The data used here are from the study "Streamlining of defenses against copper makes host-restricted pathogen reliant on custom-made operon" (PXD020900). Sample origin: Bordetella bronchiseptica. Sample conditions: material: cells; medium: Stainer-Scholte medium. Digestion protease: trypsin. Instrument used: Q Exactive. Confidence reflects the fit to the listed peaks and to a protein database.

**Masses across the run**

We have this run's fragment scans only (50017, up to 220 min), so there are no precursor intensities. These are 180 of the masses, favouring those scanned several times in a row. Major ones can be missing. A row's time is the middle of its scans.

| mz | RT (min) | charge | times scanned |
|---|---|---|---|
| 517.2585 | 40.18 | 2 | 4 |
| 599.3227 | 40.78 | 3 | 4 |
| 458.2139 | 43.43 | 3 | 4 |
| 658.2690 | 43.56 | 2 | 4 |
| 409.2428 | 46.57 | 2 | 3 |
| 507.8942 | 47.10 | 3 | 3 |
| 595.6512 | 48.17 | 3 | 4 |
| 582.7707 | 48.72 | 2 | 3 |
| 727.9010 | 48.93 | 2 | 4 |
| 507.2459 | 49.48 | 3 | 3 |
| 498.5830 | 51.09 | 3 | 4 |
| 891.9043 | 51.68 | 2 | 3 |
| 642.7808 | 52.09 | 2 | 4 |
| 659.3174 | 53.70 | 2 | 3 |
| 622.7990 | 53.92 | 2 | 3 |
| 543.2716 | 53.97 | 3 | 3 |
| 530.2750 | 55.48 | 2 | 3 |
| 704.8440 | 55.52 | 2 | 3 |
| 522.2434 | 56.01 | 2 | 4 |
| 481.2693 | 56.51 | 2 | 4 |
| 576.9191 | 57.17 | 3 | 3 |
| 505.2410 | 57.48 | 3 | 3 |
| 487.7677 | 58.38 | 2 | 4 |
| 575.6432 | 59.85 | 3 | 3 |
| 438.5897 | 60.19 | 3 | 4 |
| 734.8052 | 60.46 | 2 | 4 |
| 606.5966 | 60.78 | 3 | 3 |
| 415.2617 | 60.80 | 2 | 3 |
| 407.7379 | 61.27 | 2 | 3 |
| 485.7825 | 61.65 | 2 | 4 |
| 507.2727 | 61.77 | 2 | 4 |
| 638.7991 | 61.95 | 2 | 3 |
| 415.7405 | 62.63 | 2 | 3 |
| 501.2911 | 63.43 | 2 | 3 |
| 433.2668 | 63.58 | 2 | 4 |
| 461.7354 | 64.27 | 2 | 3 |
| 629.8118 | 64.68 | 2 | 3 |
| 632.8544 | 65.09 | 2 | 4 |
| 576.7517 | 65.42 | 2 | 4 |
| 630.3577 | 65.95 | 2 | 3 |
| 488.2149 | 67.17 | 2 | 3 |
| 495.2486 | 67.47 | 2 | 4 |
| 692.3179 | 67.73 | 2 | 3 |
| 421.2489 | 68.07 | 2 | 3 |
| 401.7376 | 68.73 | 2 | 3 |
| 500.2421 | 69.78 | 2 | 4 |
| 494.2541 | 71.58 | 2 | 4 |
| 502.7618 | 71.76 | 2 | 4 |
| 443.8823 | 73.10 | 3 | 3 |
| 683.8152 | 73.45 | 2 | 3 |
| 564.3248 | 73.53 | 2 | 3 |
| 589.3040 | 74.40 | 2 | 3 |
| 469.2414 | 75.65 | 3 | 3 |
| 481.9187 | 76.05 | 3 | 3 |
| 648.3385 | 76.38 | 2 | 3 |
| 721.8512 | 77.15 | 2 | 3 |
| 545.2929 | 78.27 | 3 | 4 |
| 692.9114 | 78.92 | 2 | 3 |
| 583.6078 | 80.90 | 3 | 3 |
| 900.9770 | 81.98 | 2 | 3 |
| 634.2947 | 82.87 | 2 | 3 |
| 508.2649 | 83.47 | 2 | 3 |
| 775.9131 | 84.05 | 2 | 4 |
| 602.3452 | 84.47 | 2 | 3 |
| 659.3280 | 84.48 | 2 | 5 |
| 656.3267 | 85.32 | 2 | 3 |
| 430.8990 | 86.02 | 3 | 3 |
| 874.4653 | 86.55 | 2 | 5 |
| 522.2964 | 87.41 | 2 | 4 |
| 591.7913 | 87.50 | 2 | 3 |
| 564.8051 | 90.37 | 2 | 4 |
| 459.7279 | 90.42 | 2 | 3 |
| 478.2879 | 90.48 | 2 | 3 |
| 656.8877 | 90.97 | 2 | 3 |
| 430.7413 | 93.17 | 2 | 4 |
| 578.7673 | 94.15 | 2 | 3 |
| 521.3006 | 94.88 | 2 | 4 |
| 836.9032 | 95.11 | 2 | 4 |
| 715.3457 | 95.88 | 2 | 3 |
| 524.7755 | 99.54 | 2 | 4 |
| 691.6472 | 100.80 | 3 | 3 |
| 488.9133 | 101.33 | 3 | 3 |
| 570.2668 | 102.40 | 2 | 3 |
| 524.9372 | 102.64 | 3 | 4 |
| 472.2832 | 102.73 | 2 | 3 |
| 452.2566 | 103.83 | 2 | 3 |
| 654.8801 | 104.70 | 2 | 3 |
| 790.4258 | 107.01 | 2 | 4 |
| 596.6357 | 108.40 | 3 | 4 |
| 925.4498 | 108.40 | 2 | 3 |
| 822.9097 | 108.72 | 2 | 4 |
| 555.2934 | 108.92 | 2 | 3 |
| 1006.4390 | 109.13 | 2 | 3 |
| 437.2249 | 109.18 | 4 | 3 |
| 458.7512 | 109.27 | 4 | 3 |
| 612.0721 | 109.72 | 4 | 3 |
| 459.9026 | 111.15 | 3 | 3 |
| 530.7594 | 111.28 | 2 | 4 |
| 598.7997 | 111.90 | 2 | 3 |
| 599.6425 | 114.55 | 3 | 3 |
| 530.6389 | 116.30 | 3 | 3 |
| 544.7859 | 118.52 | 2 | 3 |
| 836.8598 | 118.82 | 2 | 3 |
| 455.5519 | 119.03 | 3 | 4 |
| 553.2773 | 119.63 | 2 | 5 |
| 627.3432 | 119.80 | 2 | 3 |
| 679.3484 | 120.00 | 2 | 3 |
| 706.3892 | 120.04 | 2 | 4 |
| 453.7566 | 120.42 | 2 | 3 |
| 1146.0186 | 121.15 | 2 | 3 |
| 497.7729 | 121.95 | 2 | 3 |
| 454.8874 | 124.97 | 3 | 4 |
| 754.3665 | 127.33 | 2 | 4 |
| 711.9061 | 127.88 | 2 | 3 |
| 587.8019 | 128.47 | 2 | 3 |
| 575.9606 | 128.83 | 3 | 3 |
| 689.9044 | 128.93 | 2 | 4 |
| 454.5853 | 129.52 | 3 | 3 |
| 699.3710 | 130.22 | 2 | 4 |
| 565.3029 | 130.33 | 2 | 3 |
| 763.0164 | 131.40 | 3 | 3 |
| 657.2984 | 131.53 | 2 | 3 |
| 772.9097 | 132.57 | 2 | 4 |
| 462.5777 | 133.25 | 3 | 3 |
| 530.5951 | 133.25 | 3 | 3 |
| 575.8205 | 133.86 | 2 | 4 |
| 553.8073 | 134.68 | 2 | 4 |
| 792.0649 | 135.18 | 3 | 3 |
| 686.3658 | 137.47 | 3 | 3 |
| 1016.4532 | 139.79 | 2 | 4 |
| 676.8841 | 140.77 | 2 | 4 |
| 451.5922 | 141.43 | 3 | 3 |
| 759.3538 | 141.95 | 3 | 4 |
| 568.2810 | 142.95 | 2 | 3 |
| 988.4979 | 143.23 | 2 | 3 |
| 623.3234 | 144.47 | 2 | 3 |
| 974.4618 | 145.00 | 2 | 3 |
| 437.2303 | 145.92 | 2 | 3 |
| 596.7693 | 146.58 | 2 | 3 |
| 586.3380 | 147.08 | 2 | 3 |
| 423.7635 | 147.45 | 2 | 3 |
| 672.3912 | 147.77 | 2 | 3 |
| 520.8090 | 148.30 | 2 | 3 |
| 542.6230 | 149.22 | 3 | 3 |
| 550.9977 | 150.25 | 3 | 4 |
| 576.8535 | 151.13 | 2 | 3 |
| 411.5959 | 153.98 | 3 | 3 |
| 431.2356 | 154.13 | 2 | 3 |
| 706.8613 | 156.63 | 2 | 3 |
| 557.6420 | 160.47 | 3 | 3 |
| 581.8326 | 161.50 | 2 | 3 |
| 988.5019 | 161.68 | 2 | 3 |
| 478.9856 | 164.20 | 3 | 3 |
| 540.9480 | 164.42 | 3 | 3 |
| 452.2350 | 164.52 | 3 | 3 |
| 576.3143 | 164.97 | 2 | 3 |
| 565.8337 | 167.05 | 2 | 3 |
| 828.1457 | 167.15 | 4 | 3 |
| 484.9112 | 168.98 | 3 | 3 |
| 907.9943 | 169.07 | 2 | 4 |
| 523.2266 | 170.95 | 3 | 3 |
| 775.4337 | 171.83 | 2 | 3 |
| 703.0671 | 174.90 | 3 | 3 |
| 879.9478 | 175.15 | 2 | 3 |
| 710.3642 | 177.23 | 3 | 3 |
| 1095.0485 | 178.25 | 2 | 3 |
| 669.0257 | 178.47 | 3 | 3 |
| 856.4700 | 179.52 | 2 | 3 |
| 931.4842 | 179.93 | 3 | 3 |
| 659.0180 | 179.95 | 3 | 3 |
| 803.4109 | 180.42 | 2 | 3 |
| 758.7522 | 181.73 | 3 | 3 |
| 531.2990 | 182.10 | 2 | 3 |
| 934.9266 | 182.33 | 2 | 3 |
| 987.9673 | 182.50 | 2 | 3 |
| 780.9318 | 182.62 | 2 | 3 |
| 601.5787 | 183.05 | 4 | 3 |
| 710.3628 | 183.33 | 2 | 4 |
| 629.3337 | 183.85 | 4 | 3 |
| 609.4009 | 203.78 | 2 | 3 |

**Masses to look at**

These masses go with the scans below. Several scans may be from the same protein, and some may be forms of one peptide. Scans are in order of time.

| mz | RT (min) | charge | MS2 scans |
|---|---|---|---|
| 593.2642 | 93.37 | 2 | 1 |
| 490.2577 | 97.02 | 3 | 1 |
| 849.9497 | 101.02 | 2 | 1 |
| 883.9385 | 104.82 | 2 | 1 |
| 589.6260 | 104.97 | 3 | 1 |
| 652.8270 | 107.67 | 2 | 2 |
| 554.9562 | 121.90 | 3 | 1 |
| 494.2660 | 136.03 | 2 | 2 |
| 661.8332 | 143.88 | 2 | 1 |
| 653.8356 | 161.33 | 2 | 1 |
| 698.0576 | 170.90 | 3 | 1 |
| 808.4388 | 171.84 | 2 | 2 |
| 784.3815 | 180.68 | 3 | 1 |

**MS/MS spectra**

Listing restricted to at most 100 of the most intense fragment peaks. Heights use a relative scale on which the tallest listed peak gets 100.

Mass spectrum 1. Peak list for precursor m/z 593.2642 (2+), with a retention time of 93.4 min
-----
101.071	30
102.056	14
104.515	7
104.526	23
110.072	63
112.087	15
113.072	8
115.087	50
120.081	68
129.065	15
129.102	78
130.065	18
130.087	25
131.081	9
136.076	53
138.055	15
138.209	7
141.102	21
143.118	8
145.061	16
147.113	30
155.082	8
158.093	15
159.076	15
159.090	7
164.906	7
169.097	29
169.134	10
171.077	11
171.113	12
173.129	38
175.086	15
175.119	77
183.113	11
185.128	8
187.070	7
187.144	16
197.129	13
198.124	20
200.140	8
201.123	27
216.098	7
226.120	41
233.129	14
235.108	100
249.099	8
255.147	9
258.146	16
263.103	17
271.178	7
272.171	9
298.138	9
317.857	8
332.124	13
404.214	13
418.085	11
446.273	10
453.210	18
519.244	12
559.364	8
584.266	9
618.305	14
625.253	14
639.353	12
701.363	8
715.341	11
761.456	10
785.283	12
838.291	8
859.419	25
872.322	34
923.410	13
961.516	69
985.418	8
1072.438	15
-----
Possible sequences: {"ISLSC(+57.02)GDYDR": 0.99}
From: NMT1/THI5 domain protein (L490_0136, A0ABR4RN61)
Matched peaks:
y1: 175.12
y3: 453.21
y5: 625.25
y6: 785.28
y7: 872.32
y9: 1072.44
b2: 201.12
y1-NH3: 158.09
b2-H2O: 183.11
a2: 173.13
imm R-NH3: 112.09
imm Y: 136.08

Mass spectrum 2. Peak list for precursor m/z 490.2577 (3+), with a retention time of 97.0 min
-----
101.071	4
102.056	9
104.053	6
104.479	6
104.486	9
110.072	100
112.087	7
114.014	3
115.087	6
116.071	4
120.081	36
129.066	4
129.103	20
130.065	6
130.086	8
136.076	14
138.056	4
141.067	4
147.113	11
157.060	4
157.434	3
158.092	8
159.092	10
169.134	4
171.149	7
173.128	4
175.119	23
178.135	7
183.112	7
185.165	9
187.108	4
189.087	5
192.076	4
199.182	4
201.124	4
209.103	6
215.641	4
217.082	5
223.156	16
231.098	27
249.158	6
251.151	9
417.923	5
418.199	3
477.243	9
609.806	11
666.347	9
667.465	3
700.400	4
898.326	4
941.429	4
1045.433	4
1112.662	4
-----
Possible sequences: {"HLLDRLEDSASGR": 0.40, "none of these": 0.60}
From: Peptidase (BB2313, A0A0H3LSI3), if the peptide is right
Matched peaks:
y1: 175.12
y5: 477.24
y11²⁺: 609.81
y12²⁺: 666.35
b2: 251.15
y1-NH3: 158.09
a2: 223.16
imm E: 102.06
imm H: 110.07
imm R-NH3: 112.09

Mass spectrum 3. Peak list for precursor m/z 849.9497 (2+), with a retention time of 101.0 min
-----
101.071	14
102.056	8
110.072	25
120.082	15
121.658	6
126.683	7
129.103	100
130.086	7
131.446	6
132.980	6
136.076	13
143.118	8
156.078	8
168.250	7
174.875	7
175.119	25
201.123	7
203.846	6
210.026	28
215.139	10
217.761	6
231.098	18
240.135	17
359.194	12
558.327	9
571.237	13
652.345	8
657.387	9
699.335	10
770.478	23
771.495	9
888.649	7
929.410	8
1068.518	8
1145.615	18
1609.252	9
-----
Possible sequences: no confident match

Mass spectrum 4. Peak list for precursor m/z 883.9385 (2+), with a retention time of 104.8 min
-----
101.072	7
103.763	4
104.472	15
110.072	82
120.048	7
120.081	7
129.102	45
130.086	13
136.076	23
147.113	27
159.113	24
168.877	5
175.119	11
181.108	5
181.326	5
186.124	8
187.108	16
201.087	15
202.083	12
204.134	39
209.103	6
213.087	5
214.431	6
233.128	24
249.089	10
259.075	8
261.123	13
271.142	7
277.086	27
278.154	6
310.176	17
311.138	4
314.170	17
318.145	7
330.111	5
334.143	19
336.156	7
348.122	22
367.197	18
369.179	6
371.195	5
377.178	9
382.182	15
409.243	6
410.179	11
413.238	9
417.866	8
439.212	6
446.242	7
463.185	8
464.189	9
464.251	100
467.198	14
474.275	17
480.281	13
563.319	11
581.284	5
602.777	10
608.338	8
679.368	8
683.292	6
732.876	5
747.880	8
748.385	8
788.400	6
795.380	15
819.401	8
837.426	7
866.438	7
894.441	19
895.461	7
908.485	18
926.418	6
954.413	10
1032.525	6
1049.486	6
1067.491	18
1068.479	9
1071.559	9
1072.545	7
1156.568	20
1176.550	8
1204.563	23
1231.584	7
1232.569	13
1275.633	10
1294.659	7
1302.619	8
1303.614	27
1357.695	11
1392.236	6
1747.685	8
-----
Possible sequences: {"SNAHGPNEFLHVPYGK": 0.99}
From: Peptidase (BB2313, A0A0H3LSI3)
Matched peaks:
y1: 147.11
y2: 204.13
y3: 367.20
y4: 464.25
y5: 563.32
y12: 1357.70
y13²⁺: 747.88
b2: 202.08
b4: 410.18
b5: 467.20
b9: 954.41
b10: 1067.49
b11²⁺: 602.78
b12: 1303.61
y1-H2O: 129.10
y1-NH3: 130.09
y2-H2O: 186.12
y2-NH3: 187.11
y4-H2O: 446.24
y9-H2O: 1071.56
y9-NH3: 1072.55
b10-H2O: 1049.49
a4: 382.18
a9: 926.42
AH-CO internal: 181.11
AH internal: 209.10
PY-CO internal: 233.13
PY internal: 261.12
PYG internal: 318.15
imm H: 110.07
imm F: 120.08
imm Y: 136.08
y13²⁺ isotope: 748.39
Likely also present: SVM(+15.99)EAC(+57.02)YTQAQAVYK [z=2] - y2 310.18, b3 334.14, y3 409.24, b4 463.19, y4 480.28, y5 608.34, y8 908.49, y10 1231.58, y11 1302.62

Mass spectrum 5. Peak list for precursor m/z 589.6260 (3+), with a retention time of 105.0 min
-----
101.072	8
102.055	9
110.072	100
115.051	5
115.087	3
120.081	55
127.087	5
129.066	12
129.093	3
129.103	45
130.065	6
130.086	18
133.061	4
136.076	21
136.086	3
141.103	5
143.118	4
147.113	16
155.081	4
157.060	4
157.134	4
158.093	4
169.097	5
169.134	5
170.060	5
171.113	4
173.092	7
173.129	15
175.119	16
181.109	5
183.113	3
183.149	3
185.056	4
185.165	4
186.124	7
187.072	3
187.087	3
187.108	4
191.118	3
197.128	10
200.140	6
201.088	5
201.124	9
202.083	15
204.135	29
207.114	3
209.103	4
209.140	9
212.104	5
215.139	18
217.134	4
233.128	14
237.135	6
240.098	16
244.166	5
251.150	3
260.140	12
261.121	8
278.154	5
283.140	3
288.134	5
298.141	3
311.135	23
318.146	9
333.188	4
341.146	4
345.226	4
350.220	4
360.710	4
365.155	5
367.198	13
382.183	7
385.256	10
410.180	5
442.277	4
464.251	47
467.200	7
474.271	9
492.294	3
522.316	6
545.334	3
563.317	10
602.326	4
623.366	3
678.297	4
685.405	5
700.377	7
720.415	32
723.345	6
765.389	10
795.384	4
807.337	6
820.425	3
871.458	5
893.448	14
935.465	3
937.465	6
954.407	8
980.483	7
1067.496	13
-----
Same neutral mass as scan 4, in a different charge state and at about the same time. Shared peaks include scan 4's b5, b9, b10, y1, y2, y3, y4 and y5.
Possible sequences: {"SNAHGPNEFLHVPYGK": 0.99}
From: Peptidase (BB2313, A0A0H3LSI3)
Matched peaks:
y1: 147.11
y2: 204.14
y3: 367.20
y4: 464.25
y5: 563.32
y6: 700.38
b2: 202.08
b4: 410.18
b5: 467.20
b7: 678.30
b8: 807.34
b9: 954.41
b10: 1067.50
y1-H2O: 129.10
y1-NH3: 130.09
y2-H2O: 186.12
y2-NH3: 187.11
b2-NH3: 185.06
a4: 382.18
GP-CO internal: 127.09
GP internal: 155.08
VP-CO internal: 169.13
AH-CO internal: 181.11
VP internal: 197.13
AH internal: 209.10
HV-CO internal: 209.14
PN internal: 212.10
PY-CO internal: 233.13
HV internal: 237.14
LH internal: 251.15
PY internal: 261.12
PYG internal: 318.15
PNE internal: 341.15
LHV internal: 350.22
imm E: 102.06
imm H: 110.07
imm F: 120.08
imm Y: 136.08

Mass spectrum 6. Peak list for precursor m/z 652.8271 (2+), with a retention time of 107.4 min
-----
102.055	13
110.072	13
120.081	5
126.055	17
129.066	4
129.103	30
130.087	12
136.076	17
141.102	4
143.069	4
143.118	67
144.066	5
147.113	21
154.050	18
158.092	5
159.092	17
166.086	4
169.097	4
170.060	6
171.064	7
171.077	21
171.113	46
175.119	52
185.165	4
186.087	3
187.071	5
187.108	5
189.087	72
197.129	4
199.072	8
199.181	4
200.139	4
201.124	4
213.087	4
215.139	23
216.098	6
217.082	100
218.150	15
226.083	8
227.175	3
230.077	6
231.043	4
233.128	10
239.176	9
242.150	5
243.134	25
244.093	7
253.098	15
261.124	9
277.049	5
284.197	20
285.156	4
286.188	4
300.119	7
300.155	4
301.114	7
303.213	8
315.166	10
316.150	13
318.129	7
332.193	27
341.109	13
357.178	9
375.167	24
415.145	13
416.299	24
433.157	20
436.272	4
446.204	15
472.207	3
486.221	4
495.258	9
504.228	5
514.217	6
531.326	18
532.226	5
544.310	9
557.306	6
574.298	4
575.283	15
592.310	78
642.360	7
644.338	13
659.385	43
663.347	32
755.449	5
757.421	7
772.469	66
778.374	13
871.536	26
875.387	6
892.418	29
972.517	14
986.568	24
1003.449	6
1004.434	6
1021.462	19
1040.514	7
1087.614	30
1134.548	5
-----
Possible sequences: {"GLLENDAPYNAK": 0.99}
From: Peptidase (BB2313, A0A0H3LSI3)
Matched peaks:
y1: 147.11
y2: 218.15
y3: 332.19
y4: 495.26
y5: 592.31
y6: 663.35
y7: 778.37
y8: 892.42
y9: 1021.46
y10: 1134.55
b2: 171.11
b3: 284.20
y1-H2O: 129.10
y1-NH3: 130.09
y2-H2O: 200.14
y2-NH3: 201.12
y3-NH3: 315.17
y5-NH3: 575.28
y8-NH3: 875.39
y9-H2O: 1003.45
y9-NH3: 1004.43
a2: 143.12
NDA internal: 301.11
LEN internal: 357.18
PYN internal: 375.17
APYN internal: 446.20
LEND internal: 472.21
imm E: 102.06
imm Y: 136.08
Likely also present: SETDVLQDLKR [z=2] - y1 175.12, b2 217.08, y2 303.21, b3 318.13, y3 416.30, b4 433.16, y4 531.33, b5 532.23, y5 659.39, y6 772.47, y7 871.54, y8 986.57, y9 1087.61

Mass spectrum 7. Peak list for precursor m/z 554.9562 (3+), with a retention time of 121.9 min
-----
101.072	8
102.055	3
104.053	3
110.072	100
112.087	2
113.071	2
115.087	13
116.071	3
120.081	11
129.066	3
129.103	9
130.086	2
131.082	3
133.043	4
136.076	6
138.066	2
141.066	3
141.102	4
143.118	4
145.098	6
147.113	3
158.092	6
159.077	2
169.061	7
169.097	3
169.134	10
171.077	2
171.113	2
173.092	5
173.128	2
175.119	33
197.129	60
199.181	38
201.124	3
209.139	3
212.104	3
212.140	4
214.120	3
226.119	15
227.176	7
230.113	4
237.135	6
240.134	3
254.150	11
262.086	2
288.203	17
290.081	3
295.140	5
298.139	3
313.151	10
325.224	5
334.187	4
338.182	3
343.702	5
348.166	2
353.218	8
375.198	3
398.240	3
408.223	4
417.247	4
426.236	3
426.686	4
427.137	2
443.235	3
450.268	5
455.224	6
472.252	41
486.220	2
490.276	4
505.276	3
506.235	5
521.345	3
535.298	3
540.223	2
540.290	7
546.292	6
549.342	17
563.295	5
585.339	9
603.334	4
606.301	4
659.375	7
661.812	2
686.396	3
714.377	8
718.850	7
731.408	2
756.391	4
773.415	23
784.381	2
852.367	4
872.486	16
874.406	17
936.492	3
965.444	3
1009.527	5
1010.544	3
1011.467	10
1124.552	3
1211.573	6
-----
Possible sequences: {"LLPQSLHC(+57.02)EIPAER": 0.90}
From: Peptidase (BB2313, A0A0H3LSI3)
Matched peaks:
y1: 175.12
y3: 375.20
y4: 472.25
y5: 585.34
y6: 714.38
y7: 874.41
y8: 1011.47
y8²⁺: 506.24
y9: 1124.55
y10: 1211.57
y10²⁺: 606.30
y12²⁺: 718.85
b2: 227.18
y1-NH3: 158.09
y4-NH3: 455.22
y11-NH3²⁺: 661.81
a2: 199.18
PQS-H2O internal: 295.14
PAE internal: 298.14
PQS internal: 313.15
SLH internal: 338.18
LPQS internal: 426.24
HC(+57.02)E internal: 427.14
LHC(+57.02)E internal: 540.22
PQSLH internal: 563.30
imm Q: 101.07
imm E: 102.06
imm H: 110.07
imm R-NH3: 112.09
imm C(cam): 133.04

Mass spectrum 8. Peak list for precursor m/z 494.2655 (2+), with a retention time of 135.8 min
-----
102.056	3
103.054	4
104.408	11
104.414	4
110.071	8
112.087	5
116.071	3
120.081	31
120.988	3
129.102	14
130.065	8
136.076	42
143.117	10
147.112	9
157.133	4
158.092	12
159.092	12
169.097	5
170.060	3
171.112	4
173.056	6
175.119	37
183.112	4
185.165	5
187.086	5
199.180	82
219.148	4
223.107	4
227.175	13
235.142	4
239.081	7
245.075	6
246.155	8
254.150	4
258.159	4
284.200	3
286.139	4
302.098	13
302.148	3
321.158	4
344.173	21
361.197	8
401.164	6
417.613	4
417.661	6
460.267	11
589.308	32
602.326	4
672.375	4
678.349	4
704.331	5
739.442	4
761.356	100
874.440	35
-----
Possible sequences: {"ILGDEVWR": 0.99}
From: Peptidase (BB2313, A0A0H3LSI3)
Matched peaks:
y1: 175.12
y2: 361.20
y3: 460.27
y4: 589.31
y5: 704.33
y6: 761.36
y7: 874.44
b2: 227.18
b3: 284.20
y1-NH3: 158.09
y2-NH3: 344.17
a2: 199.18
LG-CO internal: 143.12
LG internal: 171.11
GD internal: 173.06
DE internal: 245.08
LGD internal: 286.14
GDE internal: 302.10
GDEV internal: 401.16
imm E: 102.06
imm R-NH3: 112.09
imm W: 159.09

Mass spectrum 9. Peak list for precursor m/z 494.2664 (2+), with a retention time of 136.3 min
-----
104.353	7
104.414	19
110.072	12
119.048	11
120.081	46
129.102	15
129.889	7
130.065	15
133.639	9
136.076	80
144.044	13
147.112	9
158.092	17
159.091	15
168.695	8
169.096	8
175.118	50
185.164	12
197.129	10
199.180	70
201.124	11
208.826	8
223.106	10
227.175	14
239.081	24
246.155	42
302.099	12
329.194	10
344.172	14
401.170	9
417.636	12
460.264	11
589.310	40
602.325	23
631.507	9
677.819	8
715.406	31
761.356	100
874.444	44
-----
Same precursor as scan 8. Recurring here: scan 8's b2, y1, y3, y4, y6 and y7.
Possible sequences: {"ILGDEVWR": 0.99}
From: Peptidase (BB2313, A0A0H3LSI3)
Matched peaks:
y1: 175.12
y3: 460.26
y4: 589.31
y6: 761.36
y7: 874.44
b2: 227.18
y1-NH3: 158.09
y2-NH3: 344.17
a2: 199.18
GDE internal: 302.10
imm W: 159.09

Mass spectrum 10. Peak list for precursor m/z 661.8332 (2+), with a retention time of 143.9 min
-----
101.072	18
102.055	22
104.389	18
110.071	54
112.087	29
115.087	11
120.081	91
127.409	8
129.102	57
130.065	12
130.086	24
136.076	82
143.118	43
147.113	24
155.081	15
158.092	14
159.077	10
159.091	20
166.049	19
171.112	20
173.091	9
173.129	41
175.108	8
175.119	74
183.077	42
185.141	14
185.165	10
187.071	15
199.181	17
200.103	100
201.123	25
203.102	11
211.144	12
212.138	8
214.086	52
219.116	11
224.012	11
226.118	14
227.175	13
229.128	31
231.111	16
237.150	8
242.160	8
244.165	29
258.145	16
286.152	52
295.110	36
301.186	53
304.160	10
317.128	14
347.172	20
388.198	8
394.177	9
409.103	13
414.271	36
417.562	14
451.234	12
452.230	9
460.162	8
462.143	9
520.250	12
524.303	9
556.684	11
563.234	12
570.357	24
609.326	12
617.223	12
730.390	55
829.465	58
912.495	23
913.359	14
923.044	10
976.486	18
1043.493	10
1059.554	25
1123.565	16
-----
Possible sequences: {"AQFM(+15.99)VC(+57.02)GVLGPK": 0.99}
From: Peptidase (BB2313, A0A0H3LSI3)
Matched peaks:
y1: 147.11
y2: 244.17
y3: 301.19
y4: 414.27
y6: 570.36
y7: 730.39
y8: 829.47
y9: 976.49
y10: 1123.57
b2: 200.10
b3: 347.17
y1-H2O: 129.10
y1-NH3: 130.09
y9-CH4SO: 912.50
b2-NH3: 183.08
VC(+57.02)G internal: 317.13
FM(+15.99)V internal: 394.18
imm Q: 101.07
imm F: 120.08

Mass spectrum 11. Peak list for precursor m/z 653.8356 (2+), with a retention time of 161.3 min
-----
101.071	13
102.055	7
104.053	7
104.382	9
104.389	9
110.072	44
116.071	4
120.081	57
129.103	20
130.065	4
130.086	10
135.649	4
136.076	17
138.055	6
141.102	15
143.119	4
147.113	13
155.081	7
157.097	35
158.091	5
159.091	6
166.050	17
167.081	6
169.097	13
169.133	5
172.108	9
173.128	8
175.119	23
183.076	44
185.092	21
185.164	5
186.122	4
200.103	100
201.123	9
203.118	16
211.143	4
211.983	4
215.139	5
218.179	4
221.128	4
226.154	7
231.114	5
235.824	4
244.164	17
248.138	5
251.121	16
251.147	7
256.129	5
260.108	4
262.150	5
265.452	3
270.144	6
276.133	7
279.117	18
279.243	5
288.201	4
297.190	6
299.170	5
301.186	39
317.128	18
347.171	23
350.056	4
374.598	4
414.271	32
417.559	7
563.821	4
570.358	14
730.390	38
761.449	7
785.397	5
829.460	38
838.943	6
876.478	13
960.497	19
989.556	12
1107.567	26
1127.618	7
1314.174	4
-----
Relative to scan 10, this peptide measures about 16.00 Da lighter. The peaks in common include scan 10's b3, y1, y2, y3, y4, y6, y7 and y8. Moved by the same mass: scan 10's y9 to 960.50, y10 to 1107.57.
Possible sequences: {"AQFMVC(+57.02)GVLGPK": 0.99}
From: Peptidase (BB2313, A0A0H3LSI3)
Matched peaks:
y1: 147.11
y2: 244.16
y3: 301.19
y4: 414.27
y6: 570.36
y7: 730.39
y8: 829.46
y9: 960.50
y10: 1107.57
b2: 200.10
b3: 347.17
y1-H2O: 129.10
y1-NH3: 130.09
y2-H2O: 226.15
b2-NH3: 183.08
a2: 172.11
GP internal: 155.08
GV internal: 157.10
MV internal: 231.11
QF-CO internal: 248.14
FM-CO internal: 251.12
VC(+57.02) internal: 260.11
QF internal: 276.13
FM internal: 279.12
VC(+57.02)G internal: 317.13
imm Q: 101.07
imm M: 104.05
imm F: 120.08

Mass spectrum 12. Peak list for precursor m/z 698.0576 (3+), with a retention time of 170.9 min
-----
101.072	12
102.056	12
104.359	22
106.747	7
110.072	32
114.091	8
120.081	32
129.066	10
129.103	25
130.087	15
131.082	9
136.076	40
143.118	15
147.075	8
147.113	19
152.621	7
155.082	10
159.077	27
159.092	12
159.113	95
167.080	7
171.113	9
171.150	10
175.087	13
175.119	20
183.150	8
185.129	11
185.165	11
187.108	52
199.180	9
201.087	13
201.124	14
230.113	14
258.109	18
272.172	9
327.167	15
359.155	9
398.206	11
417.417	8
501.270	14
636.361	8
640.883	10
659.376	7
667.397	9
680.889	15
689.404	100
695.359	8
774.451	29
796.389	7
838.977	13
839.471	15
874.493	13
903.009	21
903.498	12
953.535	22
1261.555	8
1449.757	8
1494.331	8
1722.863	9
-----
Possible sequences: {"SVTGAEGLPPLTSAGNVLRPR": 0.90}
From: Peptidase (BB2313, A0A0H3LSI3)
Matched peaks:
y1: 175.12
y2: 272.17
y12²⁺: 640.88
y13²⁺: 689.40
y15²⁺: 774.45
y16²⁺: 838.98
y17²⁺: 874.49
y18²⁺: 903.01
y19²⁺: 953.54
b2: 187.11
y13-NH3²⁺: 680.89
b4-H2O: 327.17
b5-H2O: 398.21
a2: 159.11
GA-CO internal: 101.07
GA internal: 129.07
TG-CO internal: 131.08
GL-CO internal: 143.12
TG internal: 159.08
GL internal: 171.11
AE internal: 201.09
VT internal: 201.12
TGA internal: 230.11
GAE internal: 258.11
TGAE internal: 359.16
imm E: 102.06
y16²⁺ isotope: 839.47

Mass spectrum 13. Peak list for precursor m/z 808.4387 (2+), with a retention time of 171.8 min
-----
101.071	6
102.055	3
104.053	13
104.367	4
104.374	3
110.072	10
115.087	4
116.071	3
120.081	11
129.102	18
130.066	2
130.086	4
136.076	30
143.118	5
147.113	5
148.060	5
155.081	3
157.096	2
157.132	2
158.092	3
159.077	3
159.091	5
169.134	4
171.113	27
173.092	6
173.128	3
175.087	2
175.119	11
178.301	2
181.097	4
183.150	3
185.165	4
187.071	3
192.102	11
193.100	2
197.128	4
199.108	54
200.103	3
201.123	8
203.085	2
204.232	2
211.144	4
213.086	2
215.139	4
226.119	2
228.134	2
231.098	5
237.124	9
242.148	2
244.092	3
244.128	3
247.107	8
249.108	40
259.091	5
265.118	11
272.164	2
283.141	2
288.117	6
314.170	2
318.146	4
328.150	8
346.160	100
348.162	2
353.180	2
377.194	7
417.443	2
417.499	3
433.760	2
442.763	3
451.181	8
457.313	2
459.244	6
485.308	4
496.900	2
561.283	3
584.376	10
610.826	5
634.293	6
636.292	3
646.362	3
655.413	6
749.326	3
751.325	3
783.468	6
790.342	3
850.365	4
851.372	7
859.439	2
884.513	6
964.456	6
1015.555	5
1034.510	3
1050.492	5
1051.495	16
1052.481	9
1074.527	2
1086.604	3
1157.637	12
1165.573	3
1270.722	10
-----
Possible sequences: {"KLTAAVAQTMAALPTE": 0.99}
From: Peptidase (BB2313, A0A0H3LSI3)
Matched peaks:
y1: 148.06
y2: 249.11
y3: 346.16
y4: 459.24
b5: 485.31
b6: 584.38
b7: 655.41
b8: 783.47
b9: 884.51
b9²⁺: 442.76
b10: 1015.56
b11: 1086.60
b12: 1157.64
b13: 1270.72
y2-H2O: 231.10
y3-H2O: 328.15
b9-H2O²⁺: 433.76
a5: 457.31
TAA-H2O internal: 226.12
AAV internal: 242.15
TAA internal: 244.13
imm Q: 101.07
imm E: 102.06
imm M: 104.05
Likely also present: YTADISLTDAADMAR [z=2] - y1 175.12, b2 265.12, y3 377.19, b4 451.18, y6 634.29, y7 749.33, y10 1050.49, b10 1051.50

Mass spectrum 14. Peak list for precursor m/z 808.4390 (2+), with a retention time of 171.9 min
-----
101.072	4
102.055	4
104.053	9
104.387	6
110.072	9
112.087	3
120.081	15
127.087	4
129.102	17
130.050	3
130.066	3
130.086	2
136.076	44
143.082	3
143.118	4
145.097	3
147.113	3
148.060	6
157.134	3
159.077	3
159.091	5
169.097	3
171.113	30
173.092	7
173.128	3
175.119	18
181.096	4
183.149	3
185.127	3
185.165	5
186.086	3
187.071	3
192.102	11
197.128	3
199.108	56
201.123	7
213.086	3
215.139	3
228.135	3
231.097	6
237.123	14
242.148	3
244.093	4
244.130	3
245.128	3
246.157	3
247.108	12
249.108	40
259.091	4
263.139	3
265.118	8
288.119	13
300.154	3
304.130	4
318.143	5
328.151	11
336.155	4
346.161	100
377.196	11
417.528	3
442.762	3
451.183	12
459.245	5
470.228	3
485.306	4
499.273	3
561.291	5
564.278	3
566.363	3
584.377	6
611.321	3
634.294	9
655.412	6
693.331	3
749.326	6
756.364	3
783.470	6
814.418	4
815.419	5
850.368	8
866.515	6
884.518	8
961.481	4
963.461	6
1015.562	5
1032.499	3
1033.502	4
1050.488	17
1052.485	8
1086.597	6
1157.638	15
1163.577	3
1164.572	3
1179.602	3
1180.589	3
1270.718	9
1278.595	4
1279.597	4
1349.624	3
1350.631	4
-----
The same precursor as scan 13 and at about the same time. Recurring here: that scan's b10, b11, b12, b13, y1, y2, y3 and y4.
Possible sequences: {"KLTAAVAQTMAALPTE": 0.99}
From: Peptidase (BB2313, A0A0H3LSI3)
Matched peaks:
y1: 148.06
y2: 249.11
y3: 346.16
y4: 459.25
y10: 1032.50
b5: 485.31
b6: 584.38
b7: 655.41
b8: 783.47
b9: 884.52
b9²⁺: 442.76
b10: 1015.56
b11: 1086.60
b12: 1157.64
b13: 1270.72
y1-H2O: 130.05
y2-H2O: 231.10
y3-H2O: 328.15
b6-H2O: 566.36
b9-H2O: 866.52
b10-H2O²⁺: 499.27
AAV internal: 242.15
TAA internal: 244.13
TMA internal: 304.13
imm Q: 101.07
imm E: 102.06
imm M: 104.05
y10 isotope: 1033.50
Likely also present: YTADISLTDAADMAR [z=2] - y1 175.12, y2 246.16, b2 265.12, b3 336.16, y3 377.20, b4 451.18, y6 634.29, y7 749.33, y8 850.37, y9 963.46, y10 1050.49, y11 1163.58, y12 1278.60

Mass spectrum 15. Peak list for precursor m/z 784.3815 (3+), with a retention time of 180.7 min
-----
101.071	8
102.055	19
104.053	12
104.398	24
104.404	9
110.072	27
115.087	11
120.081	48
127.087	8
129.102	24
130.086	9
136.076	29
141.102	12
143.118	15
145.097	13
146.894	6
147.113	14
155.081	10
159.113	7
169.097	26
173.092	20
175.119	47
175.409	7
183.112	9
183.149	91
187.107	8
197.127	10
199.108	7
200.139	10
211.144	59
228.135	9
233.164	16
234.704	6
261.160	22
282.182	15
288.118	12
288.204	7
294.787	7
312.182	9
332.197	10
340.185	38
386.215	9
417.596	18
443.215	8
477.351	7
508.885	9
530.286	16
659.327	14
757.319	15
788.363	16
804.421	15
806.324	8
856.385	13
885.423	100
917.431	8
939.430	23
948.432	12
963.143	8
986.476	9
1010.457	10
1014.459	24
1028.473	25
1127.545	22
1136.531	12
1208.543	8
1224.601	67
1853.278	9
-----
Possible sequences: {"APIEGC(+57.02)EVTAVPLEPEEAFHR": 0.99}
From: NMT1/THI5 domain protein (L490_0136, A0ABR4RN61)
Matched peaks:
y1: 175.12
y2: 312.18
y4: 530.29
y5: 659.33
y6: 788.36
y7: 885.42
y7²⁺: 443.22
y8: 1014.46
b2: 169.10
b3: 282.18
b7: 757.32
b8: 856.39
b10: 1028.47
b11: 1127.55
b12: 1224.60
b9-H2O: 939.43
b10-H2O: 1010.46
a2: 141.10
TA-CO internal: 145.10
TA-H2O internal: 155.08
TA internal: 173.09
PI-CO internal: 183.15
VP internal: 197.13
PI internal: 211.14
PIE internal: 340.19
imm E: 102.06
imm H: 110.07
imm F: 120.08

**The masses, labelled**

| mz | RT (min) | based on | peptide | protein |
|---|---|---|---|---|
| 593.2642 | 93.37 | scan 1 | ISLSC(+57.02)GDYDR | NMT1/THI5 domain protein (A0ABR4RN61) |
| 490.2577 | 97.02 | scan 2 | HLLDRLEDSASGR (only a guess) | Peptidase (A0A0H3LSI3), if the peptide is right |
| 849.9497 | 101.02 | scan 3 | unknown | - |
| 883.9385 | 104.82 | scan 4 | SNAHGPNEFLHVPYGK | Peptidase (A0A0H3LSI3) |
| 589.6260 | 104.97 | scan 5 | SNAHGPNEFLHVPYGK | Peptidase (A0A0H3LSI3) |
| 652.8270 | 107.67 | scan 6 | GLLENDAPYNAK | Peptidase (A0A0H3LSI3) |
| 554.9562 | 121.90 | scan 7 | LLPQSLHC(+57.02)EIPAER | Peptidase (A0A0H3LSI3) |
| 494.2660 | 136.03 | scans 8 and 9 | ILGDEVWR | Peptidase (A0A0H3LSI3) |
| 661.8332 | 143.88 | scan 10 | AQFM(+15.99)VC(+57.02)GVLGPK | Peptidase (A0A0H3LSI3) |
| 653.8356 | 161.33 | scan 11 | AQFMVC(+57.02)GVLGPK | Peptidase (A0A0H3LSI3) |
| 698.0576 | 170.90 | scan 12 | SVTGAEGLPPLTSAGNVLRPR | Peptidase (A0A0H3LSI3) |
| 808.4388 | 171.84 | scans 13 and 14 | KLTAAVAQTMAALPTE | Peptidase (A0A0H3LSI3) |
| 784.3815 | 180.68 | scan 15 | APIEGC(+57.02)EVTAVPLEPEEAFHR | NMT1/THI5 domain protein (A0ABR4RN61) |

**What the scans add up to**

- Scans 1 and 15: 2 peptides of NMT1/THI5 domain protein (L490_0136, A0ABR4RN61). These scans cover residues 7-16 and 25-45 of its 331 residues.
- Scans 4, 5, 6, 7, 8, 9, 10, 11, 12, 13 and 14: 7 peptides of Peptidase (BB2313, A0A0H3LSI3). These scans cover residues 268-281, 291-298, 332-352, 376-387 and 447-490 of its 490 residues. Scan 2 may belong here too.